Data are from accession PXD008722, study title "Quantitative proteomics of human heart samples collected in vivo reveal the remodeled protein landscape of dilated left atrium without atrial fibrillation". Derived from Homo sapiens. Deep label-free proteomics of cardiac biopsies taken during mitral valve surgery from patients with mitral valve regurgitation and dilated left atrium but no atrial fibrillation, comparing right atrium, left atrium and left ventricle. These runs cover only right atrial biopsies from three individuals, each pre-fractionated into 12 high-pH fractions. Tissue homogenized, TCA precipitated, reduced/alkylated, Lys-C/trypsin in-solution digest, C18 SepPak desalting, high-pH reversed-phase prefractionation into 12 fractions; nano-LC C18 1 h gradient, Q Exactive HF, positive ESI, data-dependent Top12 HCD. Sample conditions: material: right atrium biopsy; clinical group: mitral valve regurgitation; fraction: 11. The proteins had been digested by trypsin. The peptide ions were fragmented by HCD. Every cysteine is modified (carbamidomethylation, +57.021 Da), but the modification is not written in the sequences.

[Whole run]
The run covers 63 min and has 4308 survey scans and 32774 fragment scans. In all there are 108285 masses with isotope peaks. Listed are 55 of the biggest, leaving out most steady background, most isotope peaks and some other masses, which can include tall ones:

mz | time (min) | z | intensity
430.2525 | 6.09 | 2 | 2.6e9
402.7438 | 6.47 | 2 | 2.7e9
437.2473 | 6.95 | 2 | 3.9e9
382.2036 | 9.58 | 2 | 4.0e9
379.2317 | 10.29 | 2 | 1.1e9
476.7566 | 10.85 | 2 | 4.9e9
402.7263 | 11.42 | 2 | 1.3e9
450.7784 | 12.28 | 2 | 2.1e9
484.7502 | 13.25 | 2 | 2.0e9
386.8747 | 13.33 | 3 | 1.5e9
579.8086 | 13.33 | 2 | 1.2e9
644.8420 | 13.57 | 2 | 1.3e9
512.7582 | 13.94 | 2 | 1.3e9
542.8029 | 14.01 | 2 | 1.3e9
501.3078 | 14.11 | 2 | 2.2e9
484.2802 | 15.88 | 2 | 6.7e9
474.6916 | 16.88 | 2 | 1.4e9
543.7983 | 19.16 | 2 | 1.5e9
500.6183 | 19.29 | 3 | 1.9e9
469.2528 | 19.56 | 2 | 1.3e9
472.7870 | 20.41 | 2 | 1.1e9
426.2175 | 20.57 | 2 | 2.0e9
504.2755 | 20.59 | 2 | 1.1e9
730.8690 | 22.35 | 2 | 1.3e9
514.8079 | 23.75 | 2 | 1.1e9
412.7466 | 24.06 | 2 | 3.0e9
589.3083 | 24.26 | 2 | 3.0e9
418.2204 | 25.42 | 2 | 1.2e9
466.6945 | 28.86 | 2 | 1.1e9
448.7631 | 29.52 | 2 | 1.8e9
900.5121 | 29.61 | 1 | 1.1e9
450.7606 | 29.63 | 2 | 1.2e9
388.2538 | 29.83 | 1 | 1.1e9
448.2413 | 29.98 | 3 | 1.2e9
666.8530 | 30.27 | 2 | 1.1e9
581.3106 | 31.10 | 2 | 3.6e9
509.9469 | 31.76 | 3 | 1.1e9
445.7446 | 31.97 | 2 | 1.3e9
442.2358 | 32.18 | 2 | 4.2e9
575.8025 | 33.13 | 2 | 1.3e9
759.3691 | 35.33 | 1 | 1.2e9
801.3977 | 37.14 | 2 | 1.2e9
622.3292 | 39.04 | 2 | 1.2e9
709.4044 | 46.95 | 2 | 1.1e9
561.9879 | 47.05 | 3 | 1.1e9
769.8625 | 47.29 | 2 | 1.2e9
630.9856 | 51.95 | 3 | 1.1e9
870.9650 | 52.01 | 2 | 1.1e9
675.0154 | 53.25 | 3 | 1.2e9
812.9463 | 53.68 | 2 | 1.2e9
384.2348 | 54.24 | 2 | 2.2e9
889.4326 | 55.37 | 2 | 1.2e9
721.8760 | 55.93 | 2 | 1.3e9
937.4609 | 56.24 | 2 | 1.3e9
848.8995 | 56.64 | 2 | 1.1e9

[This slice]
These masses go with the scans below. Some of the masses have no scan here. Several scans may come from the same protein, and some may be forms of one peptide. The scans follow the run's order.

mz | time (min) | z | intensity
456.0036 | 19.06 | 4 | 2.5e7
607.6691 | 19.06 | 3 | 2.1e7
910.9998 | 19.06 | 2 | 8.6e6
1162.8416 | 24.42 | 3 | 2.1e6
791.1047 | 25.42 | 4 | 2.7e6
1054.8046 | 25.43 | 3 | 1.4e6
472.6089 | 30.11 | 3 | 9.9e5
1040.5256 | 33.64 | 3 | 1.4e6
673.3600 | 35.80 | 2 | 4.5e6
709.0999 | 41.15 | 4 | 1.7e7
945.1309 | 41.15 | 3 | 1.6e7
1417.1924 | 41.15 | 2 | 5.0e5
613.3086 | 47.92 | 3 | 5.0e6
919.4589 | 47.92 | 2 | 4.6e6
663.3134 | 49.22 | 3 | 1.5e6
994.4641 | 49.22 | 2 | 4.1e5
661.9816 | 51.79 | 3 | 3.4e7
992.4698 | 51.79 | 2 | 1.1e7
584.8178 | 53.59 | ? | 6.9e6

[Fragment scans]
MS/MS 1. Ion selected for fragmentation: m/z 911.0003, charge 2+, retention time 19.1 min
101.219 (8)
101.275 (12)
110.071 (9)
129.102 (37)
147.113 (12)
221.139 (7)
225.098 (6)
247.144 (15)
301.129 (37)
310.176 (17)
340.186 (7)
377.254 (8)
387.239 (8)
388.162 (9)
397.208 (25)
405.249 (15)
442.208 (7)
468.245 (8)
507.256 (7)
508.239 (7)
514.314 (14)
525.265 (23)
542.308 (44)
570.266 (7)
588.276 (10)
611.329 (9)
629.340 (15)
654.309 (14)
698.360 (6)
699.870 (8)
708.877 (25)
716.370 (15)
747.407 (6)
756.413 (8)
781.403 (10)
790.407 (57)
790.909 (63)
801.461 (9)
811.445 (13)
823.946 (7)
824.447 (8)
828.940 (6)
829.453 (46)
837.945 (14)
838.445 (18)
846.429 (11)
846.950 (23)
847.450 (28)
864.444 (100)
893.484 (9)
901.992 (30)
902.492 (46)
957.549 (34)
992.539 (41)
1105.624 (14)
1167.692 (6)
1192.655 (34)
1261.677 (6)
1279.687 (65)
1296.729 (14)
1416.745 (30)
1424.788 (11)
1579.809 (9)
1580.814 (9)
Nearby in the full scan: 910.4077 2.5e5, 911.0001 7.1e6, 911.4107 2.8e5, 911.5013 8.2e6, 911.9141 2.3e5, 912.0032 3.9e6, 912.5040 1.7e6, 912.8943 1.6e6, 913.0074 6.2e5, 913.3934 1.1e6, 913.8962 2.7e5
Best candidate: KIYHSSIKPLEQSYK [high, 99%]
Protein: Sarcalumenin (SRL, Q86TD4)
Peak identities: 110.071: imm H | 129.102: y1-H2O | 147.113: y1 | 225.098: internal HS | 301.129: internal YH | 310.176: y2 | 340.186: internal PLE | 377.254: a3 | 387.239: b3-H2O | 388.162: internal YHS | 397.208: y3 | 405.249: b3 | 468.245: internal PLEQ | 507.256: y4-H2O | 508.239: y4-NH3 | 514.314: a4 | 525.265: y4 | 542.308: b4 | 611.329: b5-H2O | 629.340: b5 | 654.309: y5 | 698.360: b6-H2O | 699.870: y12-H2O^2 | 708.877: y12^2 | 716.370: b6 | 747.407: b13-H2O^2 | 756.413: b13^2 | 781.403: y13-H2O^2 | 790.407: y13^2 | 790.909: y13^2 iso1 | 801.461: a7 | 811.445: b7-H2O | 828.940: b14-H2O^2 | 829.453: b7 | 837.945: b14^2 | 838.445: b14^2 iso1 | 846.429: y7-H2O | 846.950: y14^2 | 847.450: y14^2 iso1 | 864.444: y7 | 901.992: prec-H2O^2 | 902.492: prec-NH3^2 | 957.549: b8 | 992.539: y8 | 1105.624: y9 | 1167.692: b10 | 1192.655: y10 | 1261.677: y11-H2O | 1279.687: y11 | 1296.729: b11 | 1416.745: y12 | 1424.788: b12 | 1579.809: y13 | 1580.814: y13 iso1

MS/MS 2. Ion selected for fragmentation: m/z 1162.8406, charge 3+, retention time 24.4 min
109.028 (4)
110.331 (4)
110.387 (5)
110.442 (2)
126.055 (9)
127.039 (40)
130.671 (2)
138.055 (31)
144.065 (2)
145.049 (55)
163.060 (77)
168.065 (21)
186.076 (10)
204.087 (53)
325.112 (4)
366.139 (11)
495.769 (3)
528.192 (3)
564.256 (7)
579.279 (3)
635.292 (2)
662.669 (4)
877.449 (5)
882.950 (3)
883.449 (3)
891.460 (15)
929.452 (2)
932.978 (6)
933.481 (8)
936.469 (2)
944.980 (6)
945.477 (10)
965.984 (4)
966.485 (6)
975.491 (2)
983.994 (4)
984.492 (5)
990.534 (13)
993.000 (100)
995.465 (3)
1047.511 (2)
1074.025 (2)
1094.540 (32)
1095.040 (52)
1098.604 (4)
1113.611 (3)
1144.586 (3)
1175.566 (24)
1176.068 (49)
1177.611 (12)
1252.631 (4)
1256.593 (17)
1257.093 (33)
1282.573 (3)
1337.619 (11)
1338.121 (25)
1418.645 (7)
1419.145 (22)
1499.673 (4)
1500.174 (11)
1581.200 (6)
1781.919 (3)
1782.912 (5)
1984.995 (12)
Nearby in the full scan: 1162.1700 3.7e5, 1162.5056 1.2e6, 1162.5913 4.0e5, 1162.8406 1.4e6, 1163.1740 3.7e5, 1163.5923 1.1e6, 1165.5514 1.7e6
Best candidate: TN(HexNAc2Hex8)VSKFDLPNREAYK with an M+2 precursor [fairly high, 90%]
Protein: Sarcalumenin (SRL, Q86TD4)
Peak identities: 138.055: oxonium HexNAc fragment | 144.065: oxonium HexNAc fragment | 168.065: oxonium HexNAc-2H2O | 186.076: oxonium HexNAc-H2O | 204.087: oxonium HexNAc | 366.139: oxonium HexHexNAc | 495.769: y8^2 | 528.192: oxonium Hex2HexNAc | 877.449: y7 | 891.460: Y0^2 | 990.534: y8 | 993.000: Y1^2 | 1094.540: Y2^2 | 1095.040: Y2^2 iso1 | 1175.566: Y3^2 | 1176.068: Y3^2 iso1 | 1252.631: y10 | 1256.593: Y4^2 | 1257.093: Y4^2 iso1 | 1337.619: Y5^2 | 1338.121: Y5^2 iso1 | 1781.919: Y0 | 1782.912: Y0 iso1 | 1984.995: Y1

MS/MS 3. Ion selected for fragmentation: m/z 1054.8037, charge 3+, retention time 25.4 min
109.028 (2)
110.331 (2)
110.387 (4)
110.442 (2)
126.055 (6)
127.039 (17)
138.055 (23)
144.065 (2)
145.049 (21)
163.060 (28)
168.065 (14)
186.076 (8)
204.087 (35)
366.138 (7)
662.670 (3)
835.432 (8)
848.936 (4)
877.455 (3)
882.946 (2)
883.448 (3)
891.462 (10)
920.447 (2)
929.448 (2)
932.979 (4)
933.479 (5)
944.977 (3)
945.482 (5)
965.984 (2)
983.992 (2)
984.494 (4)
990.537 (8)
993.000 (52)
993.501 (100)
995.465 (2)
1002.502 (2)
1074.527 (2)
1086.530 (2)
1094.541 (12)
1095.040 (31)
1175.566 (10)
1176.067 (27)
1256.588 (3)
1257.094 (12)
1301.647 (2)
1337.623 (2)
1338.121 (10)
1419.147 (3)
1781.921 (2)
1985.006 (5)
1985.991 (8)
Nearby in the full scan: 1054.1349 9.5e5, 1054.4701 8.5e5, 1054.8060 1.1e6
Best candidate: no peptide assigned

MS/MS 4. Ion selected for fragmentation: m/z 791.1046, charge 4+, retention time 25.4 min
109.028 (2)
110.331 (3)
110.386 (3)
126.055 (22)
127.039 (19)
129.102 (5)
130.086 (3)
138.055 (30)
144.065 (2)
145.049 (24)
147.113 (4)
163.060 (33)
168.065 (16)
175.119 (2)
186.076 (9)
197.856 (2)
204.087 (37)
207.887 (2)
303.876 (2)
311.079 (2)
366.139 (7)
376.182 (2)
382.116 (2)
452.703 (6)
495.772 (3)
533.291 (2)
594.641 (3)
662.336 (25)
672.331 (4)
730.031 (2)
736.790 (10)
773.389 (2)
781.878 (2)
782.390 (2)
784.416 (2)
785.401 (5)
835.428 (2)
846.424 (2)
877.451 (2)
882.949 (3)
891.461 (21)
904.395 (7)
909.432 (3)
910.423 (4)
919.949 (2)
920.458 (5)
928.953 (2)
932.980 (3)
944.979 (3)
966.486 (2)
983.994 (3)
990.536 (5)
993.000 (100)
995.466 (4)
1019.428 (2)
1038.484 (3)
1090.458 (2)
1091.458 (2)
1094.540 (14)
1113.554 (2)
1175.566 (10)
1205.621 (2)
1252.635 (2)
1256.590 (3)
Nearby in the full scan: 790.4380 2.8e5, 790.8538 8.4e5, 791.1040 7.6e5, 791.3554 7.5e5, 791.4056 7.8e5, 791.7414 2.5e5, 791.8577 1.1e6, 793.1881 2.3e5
Best candidate: TN(HexNAc2Hex6)VSKFDLPNREAYK with an M+1 precursor [fairly high, 90%]
Protein: Sarcalumenin (SRL, Q86TD4)
Peak identities: 129.102: y1-H2O | 130.086: y1-NH3 | 138.055: oxonium HexNAc fragment | 144.065: oxonium HexNAc fragment | 147.113: y1 | 168.065: oxonium HexNAc-2H2O | 186.076: oxonium HexNAc-H2O | 204.087: oxonium HexNAc | 366.139: oxonium HexHexNAc | 495.772: y8^2 | 594.641: Y0^3 | 662.336: Y1^3 | 730.031: Y2^3 | 877.451: y7 | 891.461: Y0^2 | 990.536: y8 | 993.000: Y1^2 | 1094.540: Y2^2 | 1175.566: Y3^2 | 1252.635: y10 | 1256.590: Y4^2

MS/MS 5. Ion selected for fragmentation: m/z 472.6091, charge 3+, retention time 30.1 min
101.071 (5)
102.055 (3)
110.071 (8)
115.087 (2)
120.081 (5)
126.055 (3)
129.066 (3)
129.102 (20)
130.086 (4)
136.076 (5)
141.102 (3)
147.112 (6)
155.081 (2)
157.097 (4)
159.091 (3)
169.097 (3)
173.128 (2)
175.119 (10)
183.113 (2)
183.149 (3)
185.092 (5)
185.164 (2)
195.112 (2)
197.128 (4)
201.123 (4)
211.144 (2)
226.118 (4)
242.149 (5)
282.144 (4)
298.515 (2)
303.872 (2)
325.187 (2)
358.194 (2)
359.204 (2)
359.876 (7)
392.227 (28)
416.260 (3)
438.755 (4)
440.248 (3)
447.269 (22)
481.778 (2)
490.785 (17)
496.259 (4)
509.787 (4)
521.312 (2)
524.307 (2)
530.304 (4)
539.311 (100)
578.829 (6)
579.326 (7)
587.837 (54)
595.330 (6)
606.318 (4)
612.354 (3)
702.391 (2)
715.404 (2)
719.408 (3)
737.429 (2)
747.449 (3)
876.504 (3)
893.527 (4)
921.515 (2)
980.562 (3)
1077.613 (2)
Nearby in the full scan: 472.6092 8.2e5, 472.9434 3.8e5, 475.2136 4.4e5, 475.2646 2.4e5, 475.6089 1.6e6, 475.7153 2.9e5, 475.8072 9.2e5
Best candidate: GALPPSPALPRPSR [high, 99%]
Protein: Synaptopodin (SYNPO, Q8N3V7)
Peak identities: 101.071: a2 | 129.066: b2 | 141.102: internal PA-CO | 157.097: internal PS-CO | 169.097: internal PA | 175.119: y1 | 183.149: internal LP-CO | 185.092: internal PS | 195.112: internal PP | 211.144: internal LP | 242.149: b3 | 282.144: internal PPS | 359.204: y3 | 392.227: y11^3 | 438.755: y8-NH3^2 | 447.269: y8^2 | 481.778: y9-H2O^2 | 490.785: y9^2 | 530.304: y10-H2O^2 | 539.311: y10^2 | 578.829: y11-H2O^2 | 579.326: y11-NH3^2 | 587.837: y11^2 | 595.330: y5-NH3 | 612.354: y5 | 876.504: y8-NH3 | 893.527: y8 | 980.562: y9 | 1077.613: y10

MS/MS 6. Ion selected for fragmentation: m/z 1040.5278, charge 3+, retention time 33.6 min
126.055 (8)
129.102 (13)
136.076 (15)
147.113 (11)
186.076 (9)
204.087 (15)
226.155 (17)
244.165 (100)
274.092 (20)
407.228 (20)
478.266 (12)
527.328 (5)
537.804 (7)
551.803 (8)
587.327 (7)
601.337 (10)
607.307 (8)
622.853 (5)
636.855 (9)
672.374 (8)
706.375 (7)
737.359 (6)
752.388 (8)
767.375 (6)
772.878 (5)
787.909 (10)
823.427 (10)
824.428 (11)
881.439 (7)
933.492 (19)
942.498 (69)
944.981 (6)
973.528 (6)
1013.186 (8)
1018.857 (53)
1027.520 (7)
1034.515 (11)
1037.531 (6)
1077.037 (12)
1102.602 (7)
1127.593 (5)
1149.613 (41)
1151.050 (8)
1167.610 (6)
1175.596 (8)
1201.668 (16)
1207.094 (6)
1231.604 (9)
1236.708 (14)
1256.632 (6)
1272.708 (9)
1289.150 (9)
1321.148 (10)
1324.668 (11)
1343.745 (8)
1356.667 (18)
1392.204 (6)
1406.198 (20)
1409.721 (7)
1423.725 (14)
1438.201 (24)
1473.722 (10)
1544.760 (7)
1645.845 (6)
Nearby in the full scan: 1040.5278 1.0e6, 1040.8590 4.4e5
Best candidate: LRKEGGQYGLVAACAAGGQGHAM(ox)IVEAYPK with an M+1 precursor [high, 99%]
Protein: Trifunctional enzyme subunit beta, mitochondrial (HADHB, P55084)
Peak identities: 129.102: y1-H2O | 136.076: imm Y | 147.113: y1 | 226.155: y2-H2O | 244.165: y2 | 407.228: y3 | 478.266: y4 | 527.328: b4 | 551.803: b10^2 | 601.337: b11^2 | 607.307: y5 | 636.855: b12^2 | 672.374: b13^2 | 706.375: y6 | 737.359: y14^2 | 752.388: b14^2 | 772.878: y15^2 | 787.909: b15^2 | 823.427: b16^2 | 973.528: y9-CH4SO | 1018.857: prec-CH4SO^3 | 1034.515: prec-NH3^3 | 1037.531: y9 | 1077.037: b22^2 | 1102.602: b10 | 1167.610: y11-CH4SO | 1201.668: b11 | 1207.094: b24^2 | 1231.604: y11 | 1256.632: b25^2 | 1272.708: b12 | 1321.148: b26^2 | 1343.745: b13 | 1356.667: b27^2 | 1409.721: y14-CH4SO | 1438.201: b28^2 | 1473.722: y14 | 1544.760: y15 | 1645.845: b16

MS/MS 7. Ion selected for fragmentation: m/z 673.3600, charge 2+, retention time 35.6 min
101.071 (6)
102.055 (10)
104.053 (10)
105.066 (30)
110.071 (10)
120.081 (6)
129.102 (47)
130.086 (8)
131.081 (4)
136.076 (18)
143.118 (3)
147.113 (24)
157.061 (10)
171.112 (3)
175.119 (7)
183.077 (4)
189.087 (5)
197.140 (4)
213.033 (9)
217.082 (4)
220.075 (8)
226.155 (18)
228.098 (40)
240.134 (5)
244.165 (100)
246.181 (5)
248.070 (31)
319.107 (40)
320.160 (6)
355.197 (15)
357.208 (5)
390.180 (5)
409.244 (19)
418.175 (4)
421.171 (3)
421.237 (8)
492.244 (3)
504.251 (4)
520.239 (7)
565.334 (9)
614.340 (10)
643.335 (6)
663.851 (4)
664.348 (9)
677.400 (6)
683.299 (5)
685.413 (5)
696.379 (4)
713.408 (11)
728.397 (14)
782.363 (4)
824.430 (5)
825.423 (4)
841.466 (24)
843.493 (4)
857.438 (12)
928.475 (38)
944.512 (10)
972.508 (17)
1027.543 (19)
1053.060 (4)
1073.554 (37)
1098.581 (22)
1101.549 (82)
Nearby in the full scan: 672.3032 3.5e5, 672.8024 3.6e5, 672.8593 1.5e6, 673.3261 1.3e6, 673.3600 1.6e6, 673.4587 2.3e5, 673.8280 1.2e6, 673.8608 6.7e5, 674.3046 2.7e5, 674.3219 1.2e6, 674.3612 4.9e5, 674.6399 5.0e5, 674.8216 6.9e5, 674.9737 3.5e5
Best candidate: unassigned

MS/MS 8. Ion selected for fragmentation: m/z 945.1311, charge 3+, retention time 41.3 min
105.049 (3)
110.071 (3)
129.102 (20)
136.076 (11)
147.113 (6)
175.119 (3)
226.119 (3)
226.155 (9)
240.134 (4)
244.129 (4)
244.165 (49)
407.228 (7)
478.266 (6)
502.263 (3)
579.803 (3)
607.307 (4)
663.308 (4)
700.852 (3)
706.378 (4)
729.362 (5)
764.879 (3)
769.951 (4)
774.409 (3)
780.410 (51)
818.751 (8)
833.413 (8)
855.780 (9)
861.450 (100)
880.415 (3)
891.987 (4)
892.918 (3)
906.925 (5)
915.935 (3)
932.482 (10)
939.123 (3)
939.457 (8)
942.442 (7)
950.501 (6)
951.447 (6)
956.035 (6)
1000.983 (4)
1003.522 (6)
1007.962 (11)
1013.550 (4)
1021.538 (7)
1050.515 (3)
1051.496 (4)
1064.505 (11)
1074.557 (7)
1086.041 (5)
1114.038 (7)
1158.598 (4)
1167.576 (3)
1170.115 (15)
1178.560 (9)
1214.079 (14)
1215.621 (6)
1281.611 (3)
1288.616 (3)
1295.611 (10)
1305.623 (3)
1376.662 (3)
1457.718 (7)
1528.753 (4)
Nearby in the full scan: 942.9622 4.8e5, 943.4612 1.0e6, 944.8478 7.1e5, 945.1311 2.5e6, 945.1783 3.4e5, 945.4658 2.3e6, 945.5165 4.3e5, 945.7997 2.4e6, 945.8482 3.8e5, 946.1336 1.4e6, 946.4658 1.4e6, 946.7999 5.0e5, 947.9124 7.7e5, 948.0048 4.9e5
Best candidate: KEGGQYGLVAACAAGGQGHAMIVEAYPK [high, 99%]
Protein: Trifunctional enzyme subunit beta, mitochondrial (HADHB, P55084)
Peak identities: 110.071: imm H | 129.102: y1-H2O | 136.076: imm Y | 147.113: y1 | 226.155: y2-H2O | 240.134: b2-H2O | 244.165: y2 | 407.228: y3 | 478.266: y4 | 502.263: b10^2 | 579.803: y10^2 | 607.307: y5 | 663.308: b6 | 700.852: y13^2 | 706.378: y6 | 729.362: y14^2 | 764.879: y15^2 | 833.413: b8 | 880.415: y17^2 | 906.925: b19^2 | 915.935: y18^2 | 932.482: b9 | 939.123: prec-H2O^3 | 939.457: prec-NH3^3 | 942.442: b20^2 | 950.501: y8 | 951.447: y19^2 | 1000.983: y20^2 | 1003.522: b10 | 1007.962: b21^2 | 1021.538: y9 | 1064.505: b22^2 | 1074.557: b11 | 1086.041: y22^2 | 1114.038: b23^2 | 1158.598: y10 | 1167.576: y23^2 | 1178.560: b24^2 | 1214.079: b25^2 | 1215.621: y11 | 1288.616: y26^2 | 1295.611: b26^2 | 1305.623: b13 | 1376.662: b14 | 1457.718: y14 | 1528.753: y15

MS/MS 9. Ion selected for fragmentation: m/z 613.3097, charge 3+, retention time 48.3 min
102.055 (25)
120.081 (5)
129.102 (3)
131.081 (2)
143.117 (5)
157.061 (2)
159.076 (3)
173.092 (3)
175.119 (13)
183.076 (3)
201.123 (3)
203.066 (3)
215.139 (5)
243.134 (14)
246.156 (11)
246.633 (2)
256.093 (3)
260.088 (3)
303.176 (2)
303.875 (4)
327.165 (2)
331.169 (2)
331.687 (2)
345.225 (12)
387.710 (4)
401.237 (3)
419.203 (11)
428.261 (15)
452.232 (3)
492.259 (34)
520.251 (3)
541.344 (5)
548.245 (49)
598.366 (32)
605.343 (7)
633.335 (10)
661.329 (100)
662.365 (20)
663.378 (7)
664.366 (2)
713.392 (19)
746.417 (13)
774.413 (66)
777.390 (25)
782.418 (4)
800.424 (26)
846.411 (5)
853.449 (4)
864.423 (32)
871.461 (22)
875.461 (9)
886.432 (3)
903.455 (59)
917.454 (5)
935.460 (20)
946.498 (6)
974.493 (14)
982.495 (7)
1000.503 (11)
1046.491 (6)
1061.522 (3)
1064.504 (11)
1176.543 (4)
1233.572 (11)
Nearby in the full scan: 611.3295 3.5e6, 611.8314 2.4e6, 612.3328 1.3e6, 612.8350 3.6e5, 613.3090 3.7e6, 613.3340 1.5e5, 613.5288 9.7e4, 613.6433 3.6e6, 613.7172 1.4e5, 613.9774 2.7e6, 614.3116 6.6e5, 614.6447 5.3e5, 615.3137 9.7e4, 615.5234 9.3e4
Best candidate: RFDEILEASDGIM(ox)VAR [high, 99%]
Protein: Pyruvate kinase PKM (PKM, P14618)
Peak identities: 102.055: imm E | 120.081: imm F | 131.081: internal AS-CO | 159.076: internal AS | 175.119: y1 | 203.066: internal SD | 215.139: internal EI-CO | 243.134: internal EI | 246.156: y2 | 246.633: y4^2 | 260.088: internal SDG | 303.176: y5^2 | 331.169: b5^2 | 331.687: y6^2 | 345.225: y3 | 387.710: b6^2 | 419.203: b3 | 428.261: y4-CH4SO | 452.232: b7^2 | 492.259: y4 | 520.251: a4 | 541.344: y5-CH4SO | 548.245: b4 | 598.366: y6-CH4SO | 605.343: y5 | 633.335: a5 | 661.329: b5 | 662.365: y6 | 713.392: y7-CH4SO | 746.417: a6 | 774.413: b6 | 777.390: y7 | 800.424: y8-CH4SO | 846.411: y8-H2O | 864.423: y8 | 871.461: y9-CH4SO | 875.461: a7 | 886.432: b7-NH3 | 903.455: b7 | 917.454: y9-H2O | 935.460: y9 | 946.498: a8 | 974.493: b8 | 1000.503: y10-CH4SO | 1046.491: y10-H2O | 1061.522: b9 | 1064.504: y10 | 1176.543: b10 | 1233.572: b11

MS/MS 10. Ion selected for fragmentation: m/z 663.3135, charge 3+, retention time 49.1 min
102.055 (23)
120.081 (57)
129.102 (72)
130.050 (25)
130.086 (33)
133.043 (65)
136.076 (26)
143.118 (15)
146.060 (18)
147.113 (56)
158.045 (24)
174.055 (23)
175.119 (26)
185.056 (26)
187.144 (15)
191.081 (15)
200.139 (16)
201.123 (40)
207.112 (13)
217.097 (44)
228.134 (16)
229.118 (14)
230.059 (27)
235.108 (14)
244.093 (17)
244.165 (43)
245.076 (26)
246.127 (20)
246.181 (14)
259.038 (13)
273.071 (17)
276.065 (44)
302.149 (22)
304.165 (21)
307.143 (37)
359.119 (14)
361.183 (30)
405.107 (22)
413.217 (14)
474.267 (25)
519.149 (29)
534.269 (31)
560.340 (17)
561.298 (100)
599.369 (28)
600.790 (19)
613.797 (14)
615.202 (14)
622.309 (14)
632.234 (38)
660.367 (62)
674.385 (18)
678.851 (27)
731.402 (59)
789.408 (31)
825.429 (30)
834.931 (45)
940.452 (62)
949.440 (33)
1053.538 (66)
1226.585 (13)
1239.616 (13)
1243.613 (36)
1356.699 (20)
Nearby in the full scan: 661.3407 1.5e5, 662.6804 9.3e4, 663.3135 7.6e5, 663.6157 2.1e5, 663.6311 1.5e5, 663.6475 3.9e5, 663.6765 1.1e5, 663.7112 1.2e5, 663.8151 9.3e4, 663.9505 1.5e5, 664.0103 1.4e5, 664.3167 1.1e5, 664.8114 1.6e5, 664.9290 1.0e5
Best candidate: CDENILW(kyn)LDYKNICK [fairly high, 90%]
Protein: Pyruvate kinase PKM (PKM, P14618)
Peak identities: 102.055: imm E | 129.102: y1-H2O | 130.086: y1-NH3 | 133.043: a1 | 136.076: imm Y | 147.113: y1 | 276.065: b2 | 307.143: y2 | 359.119: internal DEN | 405.107: b3 | 413.217: y6^2 | 519.149: b4 | 534.269: y4 | 613.797: y9-NH3^2 | 615.202: b5-NH3 | 622.309: y9^2 | 632.234: b5 | 678.851: y10^2 | 825.429: y6 | 940.452: y7 | 1053.538: y8 | 1226.585: y9-NH3 | 1243.613: y9 | 1356.699: y10

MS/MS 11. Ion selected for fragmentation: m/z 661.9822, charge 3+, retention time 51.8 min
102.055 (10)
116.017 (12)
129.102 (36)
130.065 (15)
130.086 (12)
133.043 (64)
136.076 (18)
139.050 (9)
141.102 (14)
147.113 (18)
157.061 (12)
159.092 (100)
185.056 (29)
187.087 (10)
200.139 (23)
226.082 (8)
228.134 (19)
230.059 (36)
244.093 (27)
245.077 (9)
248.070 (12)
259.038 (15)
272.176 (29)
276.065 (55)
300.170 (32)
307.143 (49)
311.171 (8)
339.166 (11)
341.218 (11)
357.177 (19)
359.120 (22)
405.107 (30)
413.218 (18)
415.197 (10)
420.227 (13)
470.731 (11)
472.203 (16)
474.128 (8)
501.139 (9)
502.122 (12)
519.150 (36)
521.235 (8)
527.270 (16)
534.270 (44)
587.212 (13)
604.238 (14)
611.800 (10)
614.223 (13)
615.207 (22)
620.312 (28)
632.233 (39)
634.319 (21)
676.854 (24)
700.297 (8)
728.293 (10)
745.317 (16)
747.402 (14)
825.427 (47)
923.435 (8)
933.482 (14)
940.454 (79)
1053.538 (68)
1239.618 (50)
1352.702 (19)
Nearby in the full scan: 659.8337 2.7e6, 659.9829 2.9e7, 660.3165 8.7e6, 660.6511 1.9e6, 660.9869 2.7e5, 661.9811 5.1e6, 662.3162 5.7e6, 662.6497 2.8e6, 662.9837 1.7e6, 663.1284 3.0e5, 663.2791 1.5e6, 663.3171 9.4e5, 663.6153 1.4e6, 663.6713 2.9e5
Against scan 10, the neutral mass is about 3.99 Da lighter. Recurring here: scan 10's b5, y1, y2, y4, y6, y6^2, y7 and y8. Shifted by that mass, divided by the ion's charge: scan 10's y9 to 1239.618, y9^2 to 620.312, y10 to 1352.702, y10^2 to 676.854.
Best candidate: CDENILWLDYKNICK [high, 99%]
Protein: Pyruvate kinase PKM (PKM, P14618)
Peak identities: 102.055: imm E | 129.102: y1-H2O | 130.086: y1-NH3 | 133.043: a1 | 136.076: imm Y | 147.113: y1 | 159.092: imm W | 200.139: internal NI-CO | 226.082: internal EN-H2O | 228.134: internal NI | 244.093: internal EN | 245.077: internal DE | 248.070: a2 | 272.176: internal LW-CO | 276.065: b2 | 300.170: internal LW | 307.143: y2 | 339.166: internal ENI-H2O | 341.218: internal NIL | 357.177: internal ENI | 359.120: internal DEN | 405.107: b3 | 413.218: y6^2 | 415.197: internal WLD | 420.227: y3 | 470.731: y7^2 | 472.203: internal DENI | 501.139: b4-H2O | 502.122: b4-NH3 | 519.150: b4 | 521.235: internal DYKN | 527.270: y8^2 | 534.270: y4 | 604.238: a5 | 611.800: y9-NH3^2 | 614.223: b5-H2O | 615.207: b5-NH3 | 620.312: y9^2 | 632.233: b5 | 676.854: y10^2 | 728.293: b6-NH3 | 745.317: b6 | 825.427: y6 | 923.435: y7-NH3 | 940.454: y7 | 1053.538: y8 | 1239.618: y9 | 1352.702: y10

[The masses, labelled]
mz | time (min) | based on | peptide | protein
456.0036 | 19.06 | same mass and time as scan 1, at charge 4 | KIYHSSIKPLEQSYK | SRL
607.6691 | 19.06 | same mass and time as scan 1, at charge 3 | KIYHSSIKPLEQSYK | SRL
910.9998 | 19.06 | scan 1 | KIYHSSIKPLEQSYK | SRL
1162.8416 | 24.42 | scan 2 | TN(HexNAc2Hex8)VSKFDLPNREAYK with an M+2 precursor | SRL
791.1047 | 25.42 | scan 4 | TN(HexNAc2Hex6)VSKFDLPNREAYK with an M+1 precursor | SRL
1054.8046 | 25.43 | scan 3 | unknown | -
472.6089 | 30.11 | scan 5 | GALPPSPALPRPSR | SYNPO
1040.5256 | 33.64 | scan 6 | LRKEGGQYGLVAACAAGGQGHAM(ox)IVEAYPK with an M+1 precursor | HADHB
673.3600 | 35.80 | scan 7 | unknown | -
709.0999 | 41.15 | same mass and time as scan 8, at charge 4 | KEGGQYGLVAACAAGGQGHAMIVEAYPK | HADHB
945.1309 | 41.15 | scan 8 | KEGGQYGLVAACAAGGQGHAMIVEAYPK | HADHB
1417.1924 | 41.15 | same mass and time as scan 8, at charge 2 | KEGGQYGLVAACAAGGQGHAMIVEAYPK | HADHB
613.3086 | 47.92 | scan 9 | RFDEILEASDGIM(ox)VAR | PKM
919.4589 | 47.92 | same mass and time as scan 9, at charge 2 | RFDEILEASDGIM(ox)VAR | PKM
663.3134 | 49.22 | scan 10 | CDENILW(kyn)LDYKNICK | PKM
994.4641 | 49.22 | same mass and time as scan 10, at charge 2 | CDENILW(kyn)LDYKNICK | PKM
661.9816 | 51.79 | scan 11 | CDENILWLDYKNICK | PKM
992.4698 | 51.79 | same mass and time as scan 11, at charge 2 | CDENILWLDYKNICK | PKM
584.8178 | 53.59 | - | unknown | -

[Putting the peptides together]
- Scans 1, 2 and 4: 2 peptides of Sarcalumenin (SRL, Q86TD4). These scans cover residues 62-76 and 388-402 of its 473 residues.
- Scans 6 and 8: 2 peptides of Trifunctional enzyme subunit beta, mitochondrial (HADHB, P55084). These scans cover residues 445-474 of its 474 residues.
- Scans 9, 10 and 11: 2 peptides of Pyruvate kinase PKM (PKM, P14618). These scans cover residues 152-166 and 279-294 of its 531 residues.